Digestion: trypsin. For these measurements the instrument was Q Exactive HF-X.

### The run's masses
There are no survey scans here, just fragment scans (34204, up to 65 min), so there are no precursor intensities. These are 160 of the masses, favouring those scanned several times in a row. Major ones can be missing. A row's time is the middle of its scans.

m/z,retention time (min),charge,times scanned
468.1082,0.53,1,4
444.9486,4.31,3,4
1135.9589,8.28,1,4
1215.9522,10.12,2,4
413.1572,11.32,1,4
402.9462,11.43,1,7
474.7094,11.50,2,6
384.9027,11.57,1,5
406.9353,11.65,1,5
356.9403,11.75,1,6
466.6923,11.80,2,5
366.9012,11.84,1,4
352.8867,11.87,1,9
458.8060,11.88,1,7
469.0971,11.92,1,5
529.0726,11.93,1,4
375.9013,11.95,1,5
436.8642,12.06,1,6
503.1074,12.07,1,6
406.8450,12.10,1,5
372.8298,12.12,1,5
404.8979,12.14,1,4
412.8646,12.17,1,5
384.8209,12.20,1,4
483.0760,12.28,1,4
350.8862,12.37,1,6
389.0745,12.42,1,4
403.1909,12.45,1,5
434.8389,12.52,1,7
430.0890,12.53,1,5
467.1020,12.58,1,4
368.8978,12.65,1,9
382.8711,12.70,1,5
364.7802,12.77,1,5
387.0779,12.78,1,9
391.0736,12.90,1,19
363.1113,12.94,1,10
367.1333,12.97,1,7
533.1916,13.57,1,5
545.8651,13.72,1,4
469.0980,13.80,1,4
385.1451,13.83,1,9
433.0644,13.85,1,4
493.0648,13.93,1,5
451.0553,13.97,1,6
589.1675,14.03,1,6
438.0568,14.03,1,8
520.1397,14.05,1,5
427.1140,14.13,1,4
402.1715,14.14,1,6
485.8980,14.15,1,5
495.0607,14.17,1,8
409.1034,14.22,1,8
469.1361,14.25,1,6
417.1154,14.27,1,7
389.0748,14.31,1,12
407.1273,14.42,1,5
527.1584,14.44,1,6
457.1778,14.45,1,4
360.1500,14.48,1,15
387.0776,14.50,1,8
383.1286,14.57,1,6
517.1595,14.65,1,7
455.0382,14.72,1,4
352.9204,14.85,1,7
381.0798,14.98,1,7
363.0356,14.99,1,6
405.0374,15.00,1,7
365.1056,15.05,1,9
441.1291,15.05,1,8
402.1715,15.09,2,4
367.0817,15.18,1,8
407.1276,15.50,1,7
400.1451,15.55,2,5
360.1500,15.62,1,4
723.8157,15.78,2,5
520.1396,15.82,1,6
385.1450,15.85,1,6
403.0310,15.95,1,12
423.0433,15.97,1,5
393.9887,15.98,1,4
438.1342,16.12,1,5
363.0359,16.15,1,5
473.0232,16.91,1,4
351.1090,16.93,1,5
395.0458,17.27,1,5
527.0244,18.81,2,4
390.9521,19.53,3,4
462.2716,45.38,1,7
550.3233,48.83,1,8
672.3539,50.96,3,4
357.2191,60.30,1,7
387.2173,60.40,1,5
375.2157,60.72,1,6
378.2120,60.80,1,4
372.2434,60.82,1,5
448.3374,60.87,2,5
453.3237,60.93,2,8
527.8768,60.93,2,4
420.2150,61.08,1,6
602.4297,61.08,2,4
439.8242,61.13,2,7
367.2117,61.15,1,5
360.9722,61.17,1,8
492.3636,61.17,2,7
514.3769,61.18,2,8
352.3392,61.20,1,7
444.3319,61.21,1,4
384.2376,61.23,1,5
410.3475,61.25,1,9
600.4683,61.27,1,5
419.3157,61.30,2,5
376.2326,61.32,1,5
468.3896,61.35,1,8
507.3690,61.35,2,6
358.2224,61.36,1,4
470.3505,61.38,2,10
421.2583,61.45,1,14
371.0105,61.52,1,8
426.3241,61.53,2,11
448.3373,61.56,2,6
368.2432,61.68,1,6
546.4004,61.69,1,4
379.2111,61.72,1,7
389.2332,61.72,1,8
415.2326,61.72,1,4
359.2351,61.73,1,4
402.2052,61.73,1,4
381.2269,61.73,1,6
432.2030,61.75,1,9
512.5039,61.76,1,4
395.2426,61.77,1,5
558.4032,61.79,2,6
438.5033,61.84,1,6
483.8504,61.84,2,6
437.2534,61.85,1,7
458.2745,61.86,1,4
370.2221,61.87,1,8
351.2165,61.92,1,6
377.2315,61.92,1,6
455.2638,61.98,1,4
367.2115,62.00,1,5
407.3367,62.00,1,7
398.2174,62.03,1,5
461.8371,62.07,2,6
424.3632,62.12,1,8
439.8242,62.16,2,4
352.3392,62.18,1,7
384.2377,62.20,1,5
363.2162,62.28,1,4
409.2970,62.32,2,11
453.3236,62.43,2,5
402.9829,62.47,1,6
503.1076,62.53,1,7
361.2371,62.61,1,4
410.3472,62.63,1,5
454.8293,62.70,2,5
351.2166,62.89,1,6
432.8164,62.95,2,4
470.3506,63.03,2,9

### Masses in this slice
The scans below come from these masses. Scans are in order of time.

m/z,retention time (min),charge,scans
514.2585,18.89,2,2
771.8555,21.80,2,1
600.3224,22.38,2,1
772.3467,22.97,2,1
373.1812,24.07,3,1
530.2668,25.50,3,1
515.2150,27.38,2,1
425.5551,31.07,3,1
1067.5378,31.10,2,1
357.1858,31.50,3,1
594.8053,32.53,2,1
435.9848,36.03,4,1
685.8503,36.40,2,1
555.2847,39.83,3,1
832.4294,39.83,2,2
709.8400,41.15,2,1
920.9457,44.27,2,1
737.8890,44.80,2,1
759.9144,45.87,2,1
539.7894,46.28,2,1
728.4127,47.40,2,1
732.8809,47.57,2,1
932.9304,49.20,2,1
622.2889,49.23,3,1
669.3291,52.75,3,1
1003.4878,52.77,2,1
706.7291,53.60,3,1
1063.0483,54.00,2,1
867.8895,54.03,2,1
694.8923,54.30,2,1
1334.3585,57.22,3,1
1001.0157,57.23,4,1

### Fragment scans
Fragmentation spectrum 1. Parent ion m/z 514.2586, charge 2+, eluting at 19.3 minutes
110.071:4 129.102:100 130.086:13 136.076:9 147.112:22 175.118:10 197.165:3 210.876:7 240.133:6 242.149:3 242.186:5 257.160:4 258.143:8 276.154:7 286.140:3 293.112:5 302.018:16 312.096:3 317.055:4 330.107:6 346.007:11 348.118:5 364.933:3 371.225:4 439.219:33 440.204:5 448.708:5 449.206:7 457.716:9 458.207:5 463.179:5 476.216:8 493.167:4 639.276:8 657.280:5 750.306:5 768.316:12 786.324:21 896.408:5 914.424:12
Peptide matches: no reliable match

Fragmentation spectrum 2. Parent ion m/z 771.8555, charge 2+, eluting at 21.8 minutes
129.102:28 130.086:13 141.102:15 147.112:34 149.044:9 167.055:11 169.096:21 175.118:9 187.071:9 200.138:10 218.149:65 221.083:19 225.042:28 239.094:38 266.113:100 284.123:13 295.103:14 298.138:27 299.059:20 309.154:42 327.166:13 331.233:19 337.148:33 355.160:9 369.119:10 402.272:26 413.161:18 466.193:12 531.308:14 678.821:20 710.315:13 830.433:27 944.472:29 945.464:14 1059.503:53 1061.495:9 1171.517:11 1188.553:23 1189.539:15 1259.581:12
Peptide matches: {"EGPAEDNGNQEAIAK": "99%"}
Interpreted peaks: 147.112: y_1; 218.149: y_2; 331.233: y_3; 402.272: y_4; 531.308: y_5; 830.433: y_8; 944.472: y_9; 1059.503: y_10; 1188.553: y_11; 1259.581: y_12; 678.821: y_13++; 187.071: b_2; 284.123: b_3; 355.160: b_4; 129.102: y_1-H2O; 130.086: y_1-NH3; 200.138: y_2-H2O; 1171.517: y_11-NH3; 266.113: b_3-H2O; 337.148: b_4-H2O; 466.193: b_5-H2O; 327.166: a_4; 141.102: internal-PA-CO; 169.096: internal-PA; 298.138: internal-PAE

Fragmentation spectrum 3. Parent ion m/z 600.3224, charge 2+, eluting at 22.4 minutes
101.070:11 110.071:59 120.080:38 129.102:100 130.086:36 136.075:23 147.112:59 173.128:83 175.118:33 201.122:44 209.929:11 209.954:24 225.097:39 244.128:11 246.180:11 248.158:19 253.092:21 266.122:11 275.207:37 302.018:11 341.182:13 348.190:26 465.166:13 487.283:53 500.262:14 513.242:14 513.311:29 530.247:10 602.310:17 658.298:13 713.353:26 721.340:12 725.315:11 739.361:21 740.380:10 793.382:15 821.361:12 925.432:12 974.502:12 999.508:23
Peptide matches: {"TVFLHDPDKK": "99%"}
Interpreted peaks: 147.112: y_1; 275.207: y_2; 487.283: y_4; 602.310: y_5; 739.361: y_6; 999.508: y_8; 500.262: y_8++; 201.122: b_2; 348.190: b_3; 713.353: b_6; 925.432: b_8; 129.102: y_1-H2O; 130.086: y_1-NH3; 173.128: a_2; 225.097: internal-HD-CO; 244.128: internal-DK; 253.092: internal-HD; 341.182: internal-PDK; 465.166: internal-HDPD; 513.242: internal-FLHD; 110.071: Imm-H; 120.080: Imm-F

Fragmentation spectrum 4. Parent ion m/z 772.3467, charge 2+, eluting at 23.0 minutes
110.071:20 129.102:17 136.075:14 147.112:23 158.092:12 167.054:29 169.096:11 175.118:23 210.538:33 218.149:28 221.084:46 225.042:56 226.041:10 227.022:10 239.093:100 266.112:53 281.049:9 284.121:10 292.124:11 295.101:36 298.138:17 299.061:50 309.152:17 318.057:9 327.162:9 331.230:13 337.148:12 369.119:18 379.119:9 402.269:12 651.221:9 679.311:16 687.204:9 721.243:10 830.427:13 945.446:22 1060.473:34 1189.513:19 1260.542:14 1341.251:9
Compared with scan 2, the neutral mass is about 0.98 Da heavier. Recurring here: scan 2's b_3, y_1, y_2, y_3, y_4 and y_8. Shifted by that mass, divided by the ion's charge: that scan's y_9 to 945.446, y_10 to 1060.473, y_11 to 1189.513, y_12 to 1260.542, y_13++ to 679.311.
Peptide matches: {"EGPAEDN[+0.9840]GNQEAIAK": "98%"}
Interpreted peaks: 147.112: y_1; 218.149: y_2; 331.230: y_3; 402.269: y_4; 830.427: y_8; 945.446: y_9; 1060.473: y_10; 1189.513: y_11; 1260.542: y_12; 679.311: y_13++; 284.121: b_3; 129.102: y_1-H2O; 266.112: b_3-H2O; 337.148: b_4-H2O; 298.138: internal-PAE

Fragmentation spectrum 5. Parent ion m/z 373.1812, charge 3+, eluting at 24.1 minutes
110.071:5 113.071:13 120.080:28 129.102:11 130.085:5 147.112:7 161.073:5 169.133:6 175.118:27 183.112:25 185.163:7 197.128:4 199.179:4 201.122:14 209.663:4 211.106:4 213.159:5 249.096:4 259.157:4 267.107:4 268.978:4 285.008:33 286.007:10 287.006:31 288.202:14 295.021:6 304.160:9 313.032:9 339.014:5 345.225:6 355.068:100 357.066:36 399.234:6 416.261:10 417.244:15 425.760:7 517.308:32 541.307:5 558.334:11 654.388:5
Peptide matches: {"EHSEAFIER": "95%"}
Interpreted peaks: 175.118: y_1; 304.160: y_2; 417.244: y_3; 267.107: b_2; 399.234: y_3-H2O; 249.096: b_2-H2O; 110.071: Imm-H; 120.080: Imm-F

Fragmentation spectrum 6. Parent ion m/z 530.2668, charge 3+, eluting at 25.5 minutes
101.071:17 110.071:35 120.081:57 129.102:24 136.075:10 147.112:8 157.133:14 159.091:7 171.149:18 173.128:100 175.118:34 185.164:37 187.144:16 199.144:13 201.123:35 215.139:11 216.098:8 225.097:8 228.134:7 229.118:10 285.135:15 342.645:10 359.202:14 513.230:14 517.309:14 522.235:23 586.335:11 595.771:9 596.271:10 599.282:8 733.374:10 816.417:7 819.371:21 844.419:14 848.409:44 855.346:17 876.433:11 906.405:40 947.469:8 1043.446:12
Peptide matches: {"TVVVFHSGYGHTER": "99%"}
Interpreted peaks: 175.118: y_1; 599.282: y_5; 819.371: y_7; 906.405: y_8; 522.235: y_9++; 595.771: y_10++; 201.123: b_2; 513.230: y_9-H2O++; 173.128: a_2; 171.149: internal-VV-CO; 199.144: internal-VV; 225.097: internal-HS; 285.135: internal-FH; 110.071: Imm-H; 120.081: Imm-F; 136.075: Imm-Y; 596.271: y_10++ M+1

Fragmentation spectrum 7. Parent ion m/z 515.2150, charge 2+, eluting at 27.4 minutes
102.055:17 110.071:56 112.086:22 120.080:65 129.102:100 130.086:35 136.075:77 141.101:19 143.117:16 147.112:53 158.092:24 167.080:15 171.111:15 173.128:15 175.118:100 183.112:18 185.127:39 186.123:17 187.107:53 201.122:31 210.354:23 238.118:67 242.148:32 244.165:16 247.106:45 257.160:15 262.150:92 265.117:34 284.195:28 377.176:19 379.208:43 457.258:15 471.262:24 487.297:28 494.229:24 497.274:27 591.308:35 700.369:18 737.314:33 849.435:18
Peptide matches: {"EYNEDGFR": "60%", "anything else": "40%"}
Interpreted peaks: 175.118: y_1; 379.208: y_3; 494.229: y_4; 737.314: y_6; 158.092: y_1-NH3; 102.055: a_1; 265.117: a_2; 112.086: Imm-R-NH3; 120.080: Imm-F; 136.075: Imm-Y

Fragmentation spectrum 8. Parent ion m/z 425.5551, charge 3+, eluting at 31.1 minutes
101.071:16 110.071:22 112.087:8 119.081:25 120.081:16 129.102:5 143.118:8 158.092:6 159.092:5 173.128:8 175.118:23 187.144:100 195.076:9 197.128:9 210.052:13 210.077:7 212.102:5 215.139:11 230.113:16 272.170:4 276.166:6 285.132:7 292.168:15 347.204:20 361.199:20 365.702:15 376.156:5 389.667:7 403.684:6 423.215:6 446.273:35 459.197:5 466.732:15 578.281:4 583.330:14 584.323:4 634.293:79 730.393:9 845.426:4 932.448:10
Peptide matches: {"TQISDFHVATR": "99%"}
Interpreted peaks: 175.118: y_1; 276.166: y_2; 347.204: y_3; 446.273: y_4; 583.330: y_5; 292.168: y_5++; 730.393: y_6; 365.702: y_6++; 845.426: y_7; 423.215: y_7++; 932.448: y_8; 466.732: y_8++; 230.113: b_2; 158.092: y_1-NH3; 212.102: b_2-H2O; 101.071: Imm-Q; 110.071: Imm-H; 112.087: Imm-R-NH3; 120.081: Imm-F

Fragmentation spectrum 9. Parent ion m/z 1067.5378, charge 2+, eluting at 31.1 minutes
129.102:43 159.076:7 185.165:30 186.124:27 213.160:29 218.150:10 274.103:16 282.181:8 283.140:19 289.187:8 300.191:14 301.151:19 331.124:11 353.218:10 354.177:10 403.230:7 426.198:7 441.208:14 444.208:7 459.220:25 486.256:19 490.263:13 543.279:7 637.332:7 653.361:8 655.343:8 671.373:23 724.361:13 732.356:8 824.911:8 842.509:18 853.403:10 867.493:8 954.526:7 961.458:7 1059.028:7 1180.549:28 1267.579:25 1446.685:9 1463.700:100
Peptide matches: {"LVSADGKPVSPTEESFSNAAK": "99%"}
Interpreted peaks: 218.150: y_2; 289.187: y_3; 403.230: y_4; 490.263: y_5; 637.332: y_6; 724.361: y_7; 853.403: y_8; 1180.549: y_11; 1267.579: y_12; 1463.700: y_14; 732.356: y_14++; 824.911: y_16++; 961.458: y_19++; 213.160: b_2; 300.191: b_3; 486.256: b_5; 543.279: b_6; 671.373: b_7; 867.493: b_9; 954.526: b_10; 129.102: y_1-H2O; 1446.685: y_14-NH3; 282.181: b_3-H2O; 353.218: b_4-H2O; 653.361: b_7-H2O; 185.165: a_2; 1059.028: precursor-NH3++; 159.076: internal-SA; 186.124: internal-GK; 274.103: internal-SAD; 301.151: internal-DGK; 331.124: internal-SADG

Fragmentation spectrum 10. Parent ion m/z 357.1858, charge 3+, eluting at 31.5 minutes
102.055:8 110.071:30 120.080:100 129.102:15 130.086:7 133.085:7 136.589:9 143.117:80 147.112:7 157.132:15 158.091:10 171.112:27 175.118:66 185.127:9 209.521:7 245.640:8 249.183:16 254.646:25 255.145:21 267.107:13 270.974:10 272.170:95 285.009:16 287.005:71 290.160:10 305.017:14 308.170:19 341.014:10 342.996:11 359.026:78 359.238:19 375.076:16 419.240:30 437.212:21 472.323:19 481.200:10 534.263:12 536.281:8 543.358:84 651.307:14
Peptide matches: {"GLHEVDFPR": "99%"}
Interpreted peaks: 175.118: y_1; 272.170: y_2; 136.589: y_2++; 419.240: y_3; 534.263: y_4; 171.112: b_2; 308.170: b_3; 437.212: b_4; 536.281: b_5; 651.307: b_6; 158.091: y_1-NH3; 255.145: y_2-NH3; 290.160: b_3-H2O; 143.117: a_2; 267.107: internal-HE; 481.200: internal-HEVD; 102.055: Imm-E; 110.071: Imm-H; 120.080: Imm-F

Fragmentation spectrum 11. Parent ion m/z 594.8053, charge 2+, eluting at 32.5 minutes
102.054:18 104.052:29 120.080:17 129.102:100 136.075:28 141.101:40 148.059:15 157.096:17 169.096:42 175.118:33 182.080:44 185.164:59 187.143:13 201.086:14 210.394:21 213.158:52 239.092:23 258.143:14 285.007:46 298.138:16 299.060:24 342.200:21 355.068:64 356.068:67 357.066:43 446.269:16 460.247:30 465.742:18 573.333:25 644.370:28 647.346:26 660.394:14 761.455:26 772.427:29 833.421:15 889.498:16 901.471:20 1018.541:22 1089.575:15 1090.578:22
Peptide matches: {"GVMEQAISTPR": "99%"}
Interpreted peaks: 175.118: y_1; 460.247: y_4; 573.333: y_5; 644.370: y_6; 772.427: y_7; 901.471: y_8; 157.096: b_2; 129.102: a_2; 102.054: Imm-E; 104.052: Imm-M

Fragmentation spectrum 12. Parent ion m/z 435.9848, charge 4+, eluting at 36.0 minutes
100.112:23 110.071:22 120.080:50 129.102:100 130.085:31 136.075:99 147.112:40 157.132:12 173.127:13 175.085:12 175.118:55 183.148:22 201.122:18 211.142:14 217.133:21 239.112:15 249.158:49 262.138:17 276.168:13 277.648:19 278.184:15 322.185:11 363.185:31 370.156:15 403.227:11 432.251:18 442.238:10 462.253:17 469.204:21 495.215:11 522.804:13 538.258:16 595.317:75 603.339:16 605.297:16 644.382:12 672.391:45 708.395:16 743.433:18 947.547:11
Peptide matches: {"TTHELDPFKPIVTDK": "99%"}
Interpreted peaks: 147.112: y_1; 262.138: y_2; 363.185: y_3; 462.253: y_4; 672.391: y_6; 947.547: y_8; 522.804: y_9++; 469.204: b_4; 129.102: y_1-H2O; 130.085: y_1-NH3; 495.215: internal-HELD; 110.071: Imm-H; 120.080: Imm-F

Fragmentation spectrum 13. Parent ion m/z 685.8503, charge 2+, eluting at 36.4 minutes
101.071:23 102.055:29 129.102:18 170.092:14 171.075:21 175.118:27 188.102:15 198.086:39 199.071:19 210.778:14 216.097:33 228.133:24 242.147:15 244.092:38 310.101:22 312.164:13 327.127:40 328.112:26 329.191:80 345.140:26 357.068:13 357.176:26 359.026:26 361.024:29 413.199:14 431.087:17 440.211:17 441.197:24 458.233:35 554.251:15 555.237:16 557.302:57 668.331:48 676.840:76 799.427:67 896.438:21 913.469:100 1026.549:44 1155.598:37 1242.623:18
Peptide matches: {"QSELNIEVEGPR": "99%"}
Interpreted peaks: 175.118: y_1; 329.191: y_3; 557.302: y_5; 799.427: y_7; 1026.549: y_9; 1155.598: y_10; 1242.623: y_11; 216.097: b_2; 345.140: b_3; 913.469: b_8; 312.164: y_3-NH3; 198.086: b_2-H2O; 199.071: b_2-NH3; 327.127: b_3-H2O; 328.112: b_3-NH3; 440.211: b_4-H2O; 441.197: b_4-NH3; 554.251: b_5-H2O; 555.237: b_5-NH3; 668.331: b_6-NH3; 896.438: b_8-NH3; 101.071: a_1; 188.102: a_2; 676.840: precursor-H2O++; 228.133: internal-LN; 357.176: internal-ELN; 102.055: Imm-E

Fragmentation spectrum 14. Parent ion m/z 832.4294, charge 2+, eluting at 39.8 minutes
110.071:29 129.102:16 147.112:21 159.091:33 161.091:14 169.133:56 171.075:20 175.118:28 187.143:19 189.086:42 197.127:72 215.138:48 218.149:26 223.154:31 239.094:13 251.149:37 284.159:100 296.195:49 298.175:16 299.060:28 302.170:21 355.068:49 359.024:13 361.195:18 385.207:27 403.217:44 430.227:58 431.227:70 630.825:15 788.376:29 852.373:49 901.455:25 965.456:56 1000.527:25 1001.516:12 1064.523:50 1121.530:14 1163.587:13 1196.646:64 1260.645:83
Peptide matches: {"STLTPVVISNM[+15.9949]DEIK isolated at M+1": "90%"}
Interpreted peaks: 147.112: y_1; 852.373: y_7; 965.456: y_8; 1064.523: y_9; 1163.587: y_10; 1260.645: y_11; 630.825: y_11++; 189.086: b_2; 302.170: b_3; 403.217: b_4; 129.102: y_1-H2O; 788.376: y_7-CH4SO; 901.455: y_8-CH4SO; 1000.527: y_9-CH4SO; 1196.646: y_11-CH4SO; 171.075: b_2-H2O; 284.159: b_3-H2O; 385.207: b_4-H2O; 161.091: a_2; 296.195: internal-PVV; 298.175: internal-TPV

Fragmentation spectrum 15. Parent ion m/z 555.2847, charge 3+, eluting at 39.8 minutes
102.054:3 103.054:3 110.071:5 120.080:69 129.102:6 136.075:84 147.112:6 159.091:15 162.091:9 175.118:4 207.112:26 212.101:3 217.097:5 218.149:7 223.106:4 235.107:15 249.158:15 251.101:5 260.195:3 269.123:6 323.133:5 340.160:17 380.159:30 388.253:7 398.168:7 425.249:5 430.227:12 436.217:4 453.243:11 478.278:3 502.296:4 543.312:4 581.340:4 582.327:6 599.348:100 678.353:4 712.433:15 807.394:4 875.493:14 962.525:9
Peptide matches: {"HLQVAEEWQIPDAK": "90%"}
Interpreted peaks: 147.112: y_1; 218.149: y_2; 430.227: y_4; 543.312: y_5; 478.278: b_4; 678.353: b_6; 807.394: b_7; 129.102: y_1-H2O; 102.054: Imm-E; 110.071: Imm-H; 159.091: Imm-W

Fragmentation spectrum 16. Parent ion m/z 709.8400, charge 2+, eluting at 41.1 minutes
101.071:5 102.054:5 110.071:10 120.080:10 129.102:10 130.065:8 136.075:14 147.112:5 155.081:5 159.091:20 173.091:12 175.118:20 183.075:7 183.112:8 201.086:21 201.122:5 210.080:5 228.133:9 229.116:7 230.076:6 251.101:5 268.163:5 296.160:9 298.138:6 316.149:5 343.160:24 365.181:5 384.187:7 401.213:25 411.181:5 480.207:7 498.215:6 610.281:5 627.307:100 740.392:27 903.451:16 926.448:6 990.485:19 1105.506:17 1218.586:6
Peptide matches: {"EALDSYIPEPER": "90%"}
Interpreted peaks: 175.118: y_1; 401.213: y_3; 627.307: y_5; 740.392: y_6; 903.451: y_7; 990.485: y_8; 1105.506: y_9; 1218.586: y_10; 201.086: b_2; 384.187: y_3-NH3; 610.281: y_5-NH3; 183.075: b_2-H2O; 296.160: b_3-H2O; 411.181: b_4-H2O; 498.215: b_5-H2O; 102.054: a_1; 173.091: a_2; 201.122: internal-LD-CO; 229.116: internal-LD; 251.101: internal-SY; 298.138: internal-LDS-H2O; 316.149: internal-LDS; 136.075: Imm-Y

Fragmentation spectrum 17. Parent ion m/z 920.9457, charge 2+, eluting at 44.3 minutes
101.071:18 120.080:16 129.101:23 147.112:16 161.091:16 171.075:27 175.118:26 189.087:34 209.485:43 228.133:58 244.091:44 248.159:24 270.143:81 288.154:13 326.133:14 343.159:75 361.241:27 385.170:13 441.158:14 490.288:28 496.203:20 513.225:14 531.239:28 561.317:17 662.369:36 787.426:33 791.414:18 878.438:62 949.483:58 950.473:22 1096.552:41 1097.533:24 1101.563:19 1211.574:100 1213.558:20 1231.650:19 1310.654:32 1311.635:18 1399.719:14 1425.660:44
Peptide matches: {"STVQDVDFASETAELTK": "99%"}
Interpreted peaks: 147.112: y_1; 248.159: y_2; 361.241: y_3; 490.288: y_4; 561.317: y_5; 662.369: y_6; 791.414: y_7; 878.438: y_8; 949.483: y_9; 1096.552: y_10; 1211.574: y_11; 1310.654: y_12; 1425.660: y_13; 189.087: b_2; 288.154: b_3; 531.239: b_5; 129.101: y_1-H2O; 171.075: b_2-H2O; 270.143: b_3-H2O; 513.225: b_5-H2O; 161.091: a_2; 228.133: internal-VQ; 244.091: internal-QD; 343.159: internal-VQD; 101.071: Imm-Q; 120.080: Imm-F

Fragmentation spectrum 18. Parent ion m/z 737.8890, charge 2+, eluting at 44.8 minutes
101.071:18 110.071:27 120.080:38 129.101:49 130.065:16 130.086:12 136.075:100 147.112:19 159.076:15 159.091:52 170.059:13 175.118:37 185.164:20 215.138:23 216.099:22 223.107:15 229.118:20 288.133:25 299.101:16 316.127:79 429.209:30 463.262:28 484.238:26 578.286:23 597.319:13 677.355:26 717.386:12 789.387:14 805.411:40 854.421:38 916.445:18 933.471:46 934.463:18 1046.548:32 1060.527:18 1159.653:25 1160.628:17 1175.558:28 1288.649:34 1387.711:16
Peptide matches: {"WELLQQVNTSTR": "99%"}
Interpreted peaks: 175.118: y_1; 578.286: y_5; 677.355: y_6; 805.411: y_7; 933.471: y_8; 1046.548: y_9; 316.127: b_2; 429.209: b_3; 916.445: y_8-NH3; 288.133: a_2; 101.071: Imm-Q; 159.091: Imm-W

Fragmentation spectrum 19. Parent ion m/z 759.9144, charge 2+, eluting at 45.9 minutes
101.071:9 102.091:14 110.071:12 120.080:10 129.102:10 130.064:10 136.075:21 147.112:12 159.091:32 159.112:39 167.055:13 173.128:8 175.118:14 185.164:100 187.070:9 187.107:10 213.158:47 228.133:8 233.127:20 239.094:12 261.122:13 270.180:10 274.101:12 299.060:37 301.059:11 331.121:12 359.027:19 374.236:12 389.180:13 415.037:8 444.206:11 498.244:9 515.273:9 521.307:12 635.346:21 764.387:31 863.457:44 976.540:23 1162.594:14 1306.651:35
Peptide matches: {"VLGSGEIVENFNLK": "99%"}
Interpreted peaks: 147.112: y_1; 374.236: y_3; 521.307: y_4; 635.346: y_5; 764.387: y_6; 863.457: y_7; 976.540: y_8; 1162.594: y_10; 1306.651: y_12; 213.158: b_2; 270.180: b_3; 129.102: y_1-H2O; 185.164: a_2; 187.070: internal-GE; 228.133: internal-NL; 274.101: internal-SGE; 331.121: internal-GSGE; 120.080: Imm-F

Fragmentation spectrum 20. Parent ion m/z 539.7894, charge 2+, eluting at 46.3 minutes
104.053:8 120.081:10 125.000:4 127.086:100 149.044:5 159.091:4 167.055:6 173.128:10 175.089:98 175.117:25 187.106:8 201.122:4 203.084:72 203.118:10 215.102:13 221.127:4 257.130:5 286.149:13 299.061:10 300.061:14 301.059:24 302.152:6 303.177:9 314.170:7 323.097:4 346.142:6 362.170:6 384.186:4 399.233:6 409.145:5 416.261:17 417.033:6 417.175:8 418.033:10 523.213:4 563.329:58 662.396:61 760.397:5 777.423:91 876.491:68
Peptide matches: {"AMVDVFLQR": "99%"}
Interpreted peaks: 175.117: y_1; 303.177: y_2; 416.261: y_3; 563.329: y_4; 662.396: y_5; 777.423: y_6; 876.491: y_7; 203.084: b_2; 302.152: b_3; 417.175: b_4; 286.149: y_2-NH3; 399.233: y_3-NH3; 760.397: y_6-NH3; 175.089: a_2; 187.106: internal-VD-CO; 215.102: internal-VD; 314.170: internal-VDV; 346.142: internal-MVD; 362.170: internal-DVF; 104.053: Imm-M; 120.081: Imm-F

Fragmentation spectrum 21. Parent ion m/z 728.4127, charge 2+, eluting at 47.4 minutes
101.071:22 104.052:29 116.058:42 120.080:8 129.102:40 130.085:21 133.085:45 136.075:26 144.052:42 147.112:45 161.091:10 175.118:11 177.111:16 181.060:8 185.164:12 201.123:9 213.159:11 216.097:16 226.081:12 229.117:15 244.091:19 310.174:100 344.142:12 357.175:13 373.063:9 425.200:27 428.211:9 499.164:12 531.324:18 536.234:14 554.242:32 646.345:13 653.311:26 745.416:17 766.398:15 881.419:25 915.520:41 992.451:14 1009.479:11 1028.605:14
Peptide matches: {"LANELGLVDGSVLR": "90%"}
Interpreted peaks: 175.118: y_1; 531.324: y_5; 646.345: y_6; 745.416: y_7; 915.520: y_9; 1028.605: y_10; 428.211: b_4

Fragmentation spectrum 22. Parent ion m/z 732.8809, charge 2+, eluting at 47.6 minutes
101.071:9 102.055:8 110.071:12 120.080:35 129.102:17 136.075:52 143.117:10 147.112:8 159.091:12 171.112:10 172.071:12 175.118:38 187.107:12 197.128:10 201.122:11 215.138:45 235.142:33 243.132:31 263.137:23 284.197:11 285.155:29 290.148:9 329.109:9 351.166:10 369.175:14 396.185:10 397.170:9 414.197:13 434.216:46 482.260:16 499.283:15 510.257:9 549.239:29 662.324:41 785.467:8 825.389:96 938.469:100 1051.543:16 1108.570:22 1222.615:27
Peptide matches: {"LENGLLYIDMQR": "99%"}
Interpreted peaks: 175.118: y_1; 434.216: y_3; 549.239: y_4; 662.324: y_5; 825.389: y_6; 938.469: y_7; 1051.543: y_8; 1108.570: y_9; 1222.615: y_10; 243.132: b_2; 414.197: b_4; 396.185: b_4-H2O; 397.170: b_4-NH3; 510.257: b_5-NH3; 215.138: a_2; 143.117: internal-GL-CO; 171.112: internal-GL; 172.071: internal-NG; 284.197: internal-GLL; 285.155: internal-NGL; 101.071: Imm-Q; 102.055: Imm-E; 136.075: Imm-Y

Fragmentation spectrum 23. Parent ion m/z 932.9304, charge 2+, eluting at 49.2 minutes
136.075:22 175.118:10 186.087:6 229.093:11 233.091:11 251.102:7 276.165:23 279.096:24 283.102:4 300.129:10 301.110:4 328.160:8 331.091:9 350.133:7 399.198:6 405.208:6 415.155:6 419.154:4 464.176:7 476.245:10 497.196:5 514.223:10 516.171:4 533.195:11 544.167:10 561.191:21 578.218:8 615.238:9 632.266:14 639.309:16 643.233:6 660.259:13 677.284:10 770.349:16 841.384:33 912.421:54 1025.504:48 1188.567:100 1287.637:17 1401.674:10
Peptide matches: {"YDANNVYLAAMYAETR": "99%"}
Interpreted peaks: 175.118: y_1; 276.165: y_2; 405.208: y_3; 476.245: y_4; 639.309: y_5; 770.349: y_6; 841.384: y_7; 912.421: y_8; 1025.504: y_9; 1188.567: y_10; 1287.637: y_11; 1401.674: y_12; 279.096: b_2; 350.133: b_3; 464.176: b_4; 578.218: b_5; 677.284: b_6; 561.191: b_5-NH3; 660.259: b_6-NH3; 251.102: a_2; 186.087: internal-AN; 229.093: internal-NN; 300.129: internal-ANN; 301.110: internal-DAN; 328.160: internal-NNV; 399.198: internal-ANNV; 415.155: internal-DANN; 136.075: Imm-Y

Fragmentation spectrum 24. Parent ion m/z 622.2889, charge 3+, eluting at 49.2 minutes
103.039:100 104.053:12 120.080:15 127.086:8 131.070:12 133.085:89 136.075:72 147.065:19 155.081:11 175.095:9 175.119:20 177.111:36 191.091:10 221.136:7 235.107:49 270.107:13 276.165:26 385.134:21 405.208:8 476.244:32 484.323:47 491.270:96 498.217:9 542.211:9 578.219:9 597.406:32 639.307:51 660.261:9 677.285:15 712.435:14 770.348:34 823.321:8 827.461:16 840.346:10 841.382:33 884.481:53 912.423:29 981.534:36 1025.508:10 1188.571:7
Same neutral mass as scan 23, in a different charge state and at about the same time. Recurring here: that scan's y_3, y_4, y_5, y_6, y_7, y_8, y_9 and y_10.
Peptide matches: {"YDANNVYLAAMYAETR": "98%"}
Interpreted peaks: 175.119: y_1; 276.165: y_2; 405.208: y_3; 476.244: y_4; 639.307: y_5; 770.348: y_6; 841.382: y_7; 912.423: y_8; 1025.508: y_9; 1188.571: y_10; 578.219: b_5; 677.285: b_6; 840.346: b_7; 660.261: b_6-NH3; 823.321: b_7-NH3; 104.053: Imm-M; 136.075: Imm-Y

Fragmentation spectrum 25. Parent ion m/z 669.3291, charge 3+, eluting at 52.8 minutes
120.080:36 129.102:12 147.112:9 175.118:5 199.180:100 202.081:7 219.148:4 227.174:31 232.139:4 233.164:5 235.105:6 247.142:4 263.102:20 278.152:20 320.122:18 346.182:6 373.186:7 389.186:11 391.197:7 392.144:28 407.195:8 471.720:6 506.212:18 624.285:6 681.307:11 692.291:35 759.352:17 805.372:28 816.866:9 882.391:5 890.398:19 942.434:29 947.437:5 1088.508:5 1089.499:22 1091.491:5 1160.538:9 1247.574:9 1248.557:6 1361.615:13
Peptide matches: {"IIFDGVNSAFHLWC[+57.0215]NGR": "99%"}
Interpreted peaks: 175.118: y_1; 232.139: y_2; 346.182: y_3; 506.212: y_4; 692.291: y_5; 805.372: y_6; 942.434: y_7; 471.720: y_7++; 1089.499: y_8; 1160.538: y_9; 1247.574: y_10; 624.285: y_10++; 1361.615: y_11; 681.307: y_11++; 759.352: y_13++; 816.866: y_14++; 890.398: y_15++; 227.174: b_2; 199.180: a_2; 202.081: internal-NS; 235.105: internal-FD-CO; 263.102: internal-FD; 320.122: internal-FDG; 120.080: Imm-F

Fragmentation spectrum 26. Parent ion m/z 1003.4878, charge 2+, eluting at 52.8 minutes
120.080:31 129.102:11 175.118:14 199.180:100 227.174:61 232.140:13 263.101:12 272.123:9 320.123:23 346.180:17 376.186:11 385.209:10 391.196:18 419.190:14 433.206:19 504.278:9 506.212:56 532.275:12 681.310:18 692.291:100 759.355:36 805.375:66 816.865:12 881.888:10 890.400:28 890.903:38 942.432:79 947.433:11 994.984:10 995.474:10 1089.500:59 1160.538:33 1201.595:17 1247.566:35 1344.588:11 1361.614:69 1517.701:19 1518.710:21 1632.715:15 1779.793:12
Same neutral mass as scan 25, in a different charge state and at about the same time. Shared peaks include scan 25's y_8, y_9, y_10, y_11, y_11++, y_13++, y_14++ and y_15++.
Peptide matches: {"IIFDGVNSAFHLWC[+57.0215]NGR": "99%"}
Interpreted peaks: 175.118: y_1; 232.140: y_2; 346.180: y_3; 506.212: y_4; 692.291: y_5; 805.375: y_6; 942.432: y_7; 1089.500: y_8; 1160.538: y_9; 1247.566: y_10; 1361.614: y_11; 681.310: y_11++; 1517.701: y_13; 759.355: y_13++; 1632.715: y_14; 816.865: y_14++; 1779.793: y_15; 890.400: y_15++; 227.174: b_2; 1201.595: b_11; 1344.588: y_11-NH3; 881.888: y_15-NH3++; 199.180: a_2; 263.101: internal-FD; 272.123: internal-DGV; 320.123: internal-FDG; 376.186: internal-IFD; 419.190: internal-FDGV; 433.206: internal-IFDG; 120.080: Imm-F; 890.903: y_15++ M+1; 1518.710: y_13 M+1

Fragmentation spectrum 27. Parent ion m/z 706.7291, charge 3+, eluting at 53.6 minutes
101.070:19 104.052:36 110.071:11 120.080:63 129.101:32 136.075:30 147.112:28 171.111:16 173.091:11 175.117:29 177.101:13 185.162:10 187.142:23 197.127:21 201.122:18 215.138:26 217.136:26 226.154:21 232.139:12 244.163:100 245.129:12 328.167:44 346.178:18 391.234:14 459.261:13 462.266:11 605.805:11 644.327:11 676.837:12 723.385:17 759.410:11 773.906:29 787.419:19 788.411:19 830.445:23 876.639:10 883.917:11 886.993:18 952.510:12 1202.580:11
Peptide matches: {"LVMLLTGTDNIRDVIAFPK isolated at M+2": "90%"}
Interpreted peaks: 147.112: y_1; 244.163: y_2; 391.234: y_3; 462.266: y_4; 723.385: y_13++; 773.906: y_14++; 830.445: y_15++; 886.993: y_16++; 952.510: y_17++; 129.101: y_1-H2O; 226.154: y_2-H2O; 185.162: a_2; 187.142: internal-LT-CO; 197.127: internal-LT-H2O; 215.138: internal-LT; 217.136: internal-ML-CO; 245.129: internal-ML; 459.261: internal-MLLT; 104.052: Imm-M; 120.080: Imm-F

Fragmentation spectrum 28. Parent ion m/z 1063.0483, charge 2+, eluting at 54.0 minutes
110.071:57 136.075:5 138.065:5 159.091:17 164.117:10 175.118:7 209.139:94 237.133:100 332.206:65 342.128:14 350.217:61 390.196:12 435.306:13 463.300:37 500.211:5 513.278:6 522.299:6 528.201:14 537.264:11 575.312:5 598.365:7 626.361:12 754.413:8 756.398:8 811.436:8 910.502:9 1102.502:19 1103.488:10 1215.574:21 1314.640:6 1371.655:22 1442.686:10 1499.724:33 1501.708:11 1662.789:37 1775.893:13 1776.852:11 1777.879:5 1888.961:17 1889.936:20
Peptide matches: {"HVIIYGAGVIGC[+57.0215]EYASIFR": "99%"}
Interpreted peaks: 175.118: y_1; 522.299: y_4; 756.398: y_6; 1102.502: y_9; 1215.574: y_10; 1314.640: y_11; 1371.655: y_12; 1442.686: y_13; 1499.724: y_14; 1662.789: y_15; 1775.893: y_16; 1888.961: y_17; 237.133: b_2; 350.217: b_3; 463.300: b_4; 626.361: b_5; 754.413: b_7; 811.436: b_8; 910.502: b_9; 332.206: b_3-H2O; 209.139: a_2; 435.306: a_4; 598.365: a_5; 110.071: Imm-H; 136.075: Imm-Y

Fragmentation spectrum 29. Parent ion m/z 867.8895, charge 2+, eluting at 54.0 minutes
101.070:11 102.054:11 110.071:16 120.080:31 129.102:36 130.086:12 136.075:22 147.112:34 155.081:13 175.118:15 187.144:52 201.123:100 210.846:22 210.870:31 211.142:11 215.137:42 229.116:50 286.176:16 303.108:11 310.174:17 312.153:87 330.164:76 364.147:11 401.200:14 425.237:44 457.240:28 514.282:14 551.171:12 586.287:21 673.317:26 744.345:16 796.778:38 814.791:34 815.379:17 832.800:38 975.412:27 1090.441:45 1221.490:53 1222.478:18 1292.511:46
Peptide matches: no confident match

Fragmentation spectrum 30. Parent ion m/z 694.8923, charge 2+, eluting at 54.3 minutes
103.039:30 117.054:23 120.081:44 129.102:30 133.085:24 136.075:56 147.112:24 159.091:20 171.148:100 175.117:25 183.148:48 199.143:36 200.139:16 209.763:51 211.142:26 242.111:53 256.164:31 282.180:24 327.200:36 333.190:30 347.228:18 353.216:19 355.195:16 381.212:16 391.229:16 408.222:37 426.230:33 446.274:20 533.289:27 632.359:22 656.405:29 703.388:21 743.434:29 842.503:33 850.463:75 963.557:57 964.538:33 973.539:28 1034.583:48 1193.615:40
Peptide matches: {"SGPLALFAVADTVK": "99%"}
Interpreted peaks: 147.112: y_1; 347.228: y_3; 533.289: y_5; 632.359: y_6; 703.388: y_7; 850.463: y_8; 963.557: y_9; 1034.583: y_10; 242.111: b_3; 355.195: b_4; 426.230: b_5; 129.102: y_1-H2O; 408.222: b_5-H2O; 327.200: a_4; 282.180: internal-PLA; 120.081: Imm-F

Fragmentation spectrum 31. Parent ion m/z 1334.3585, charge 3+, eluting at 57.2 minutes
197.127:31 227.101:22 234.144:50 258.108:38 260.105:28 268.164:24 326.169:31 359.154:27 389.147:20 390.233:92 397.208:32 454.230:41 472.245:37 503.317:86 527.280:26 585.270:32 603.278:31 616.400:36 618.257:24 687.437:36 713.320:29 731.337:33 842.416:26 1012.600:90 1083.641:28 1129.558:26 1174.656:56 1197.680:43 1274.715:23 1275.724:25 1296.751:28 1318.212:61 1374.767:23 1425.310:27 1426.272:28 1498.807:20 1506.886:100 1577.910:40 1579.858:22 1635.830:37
Peptide matches: {"LTAGEMQGGC[+57.0215]FTISSLGGIGTTHFAPIVNAPEVAILGVSK": "99%"}
Interpreted peaks: 234.144: y_2; 390.233: y_4; 503.317: y_5; 616.400: y_6; 687.437: y_7; 1012.600: y_10; 1083.641: y_11; 1197.680: y_12; 1296.751: y_13; 1506.886: y_15; 1577.910: y_16; 1174.656: y_24++; 1274.715: y_26++; 1318.212: y_27++; 1374.767: y_28++; 1498.807: y_30++; 472.245: b_5; 603.278: b_6; 731.337: b_7; 197.127: b_2-H2O; 268.164: b_3-H2O; 454.230: b_5-H2O; 585.270: b_6-H2O; 713.320: b_7-H2O; 227.101: internal-PE; 258.108: internal-AGE; 260.105: internal-MQ; 326.169: internal-PEV; 359.154: internal-TAGE; 389.147: internal-EMQ; 397.208: internal-APEV

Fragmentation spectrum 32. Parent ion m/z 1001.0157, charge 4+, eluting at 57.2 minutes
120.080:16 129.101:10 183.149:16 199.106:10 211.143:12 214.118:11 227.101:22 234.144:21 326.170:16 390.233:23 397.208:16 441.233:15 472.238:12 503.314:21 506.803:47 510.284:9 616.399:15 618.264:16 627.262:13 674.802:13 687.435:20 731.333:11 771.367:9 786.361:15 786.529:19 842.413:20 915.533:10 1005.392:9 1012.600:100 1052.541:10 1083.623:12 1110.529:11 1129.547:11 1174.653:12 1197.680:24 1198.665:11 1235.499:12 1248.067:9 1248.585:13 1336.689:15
Same neutral mass as scan 31, at another charge and at about the same time. The peaks in common include that scan's y_4, y_5, y_6, y_7, y_10, y_11, y_12 and y_24++.
Peptide matches: {"LTAGEMQGGC[+57.0215]FTISSLGGIGTTHFAPIVNAPEVAILGVSK": "90%"}
Interpreted peaks: 234.144: y_2; 390.233: y_4; 503.314: y_5; 616.399: y_6; 687.435: y_7; 915.533: y_9; 1012.600: y_10; 506.803: y_10++; 1083.623: y_11; 1197.680: y_12; 1174.653: y_24++; 472.238: b_5; 731.333: b_7; 1005.392: b_10; 1248.067: b_25++; 129.101: y_1-H2O; 1235.499: b_12-H2O; 183.149: internal-PI-CO; 199.106: internal-PE-CO; 211.143: internal-PI; 214.118: internal-VN; 227.101: internal-PE; 326.170: internal-PEV; 397.208: internal-APEV; 120.080: Imm-F

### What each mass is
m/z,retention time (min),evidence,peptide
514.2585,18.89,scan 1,unknown
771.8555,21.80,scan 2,EGPAEDNGNQEAIAK
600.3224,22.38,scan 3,TVFLHDPDKK
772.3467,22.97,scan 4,EGPAEDN[+0.9840]GNQEAIAK
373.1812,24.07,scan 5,EHSEAFIER
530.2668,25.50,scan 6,TVVVFHSGYGHTER
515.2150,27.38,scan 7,EYNEDGFR (uncertain)
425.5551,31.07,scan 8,TQISDFHVATR
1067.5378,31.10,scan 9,LVSADGKPVSPTEESFSNAAK
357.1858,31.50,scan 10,GLHEVDFPR
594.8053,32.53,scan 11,GVMEQAISTPR
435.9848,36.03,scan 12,TTHELDPFKPIVTDK
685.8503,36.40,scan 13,QSELNIEVEGPR
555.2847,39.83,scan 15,HLQVAEEWQIPDAK
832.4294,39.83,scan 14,STLTPVVISNM[+15.9949]DEIK isolated at M+1
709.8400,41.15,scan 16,EALDSYIPEPER
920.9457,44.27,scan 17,STVQDVDFASETAELTK
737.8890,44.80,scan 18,WELLQQVNTSTR
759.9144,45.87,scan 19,VLGSGEIVENFNLK
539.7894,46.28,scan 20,AMVDVFLQR
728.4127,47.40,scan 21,LANELGLVDGSVLR
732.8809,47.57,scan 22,LENGLLYIDMQR
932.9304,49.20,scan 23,YDANNVYLAAMYAETR
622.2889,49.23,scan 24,YDANNVYLAAMYAETR
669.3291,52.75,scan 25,IIFDGVNSAFHLWC[+57.0215]NGR
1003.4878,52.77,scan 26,IIFDGVNSAFHLWC[+57.0215]NGR
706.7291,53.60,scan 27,LVMLLTGTDNIRDVIAFPK isolated at M+2
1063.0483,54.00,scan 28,HVIIYGAGVIGC[+57.0215]EYASIFR
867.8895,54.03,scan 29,unknown
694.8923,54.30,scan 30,SGPLALFAVADTVK
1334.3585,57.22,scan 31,LTAGEMQGGC[+57.0215]FTISSLGGIGTTHFAPIVNAPEVAILGVSK
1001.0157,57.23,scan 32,LTAGEMQGGC[+57.0215]FTISSLGGIGTTHFAPIVNAPEVAILGVSK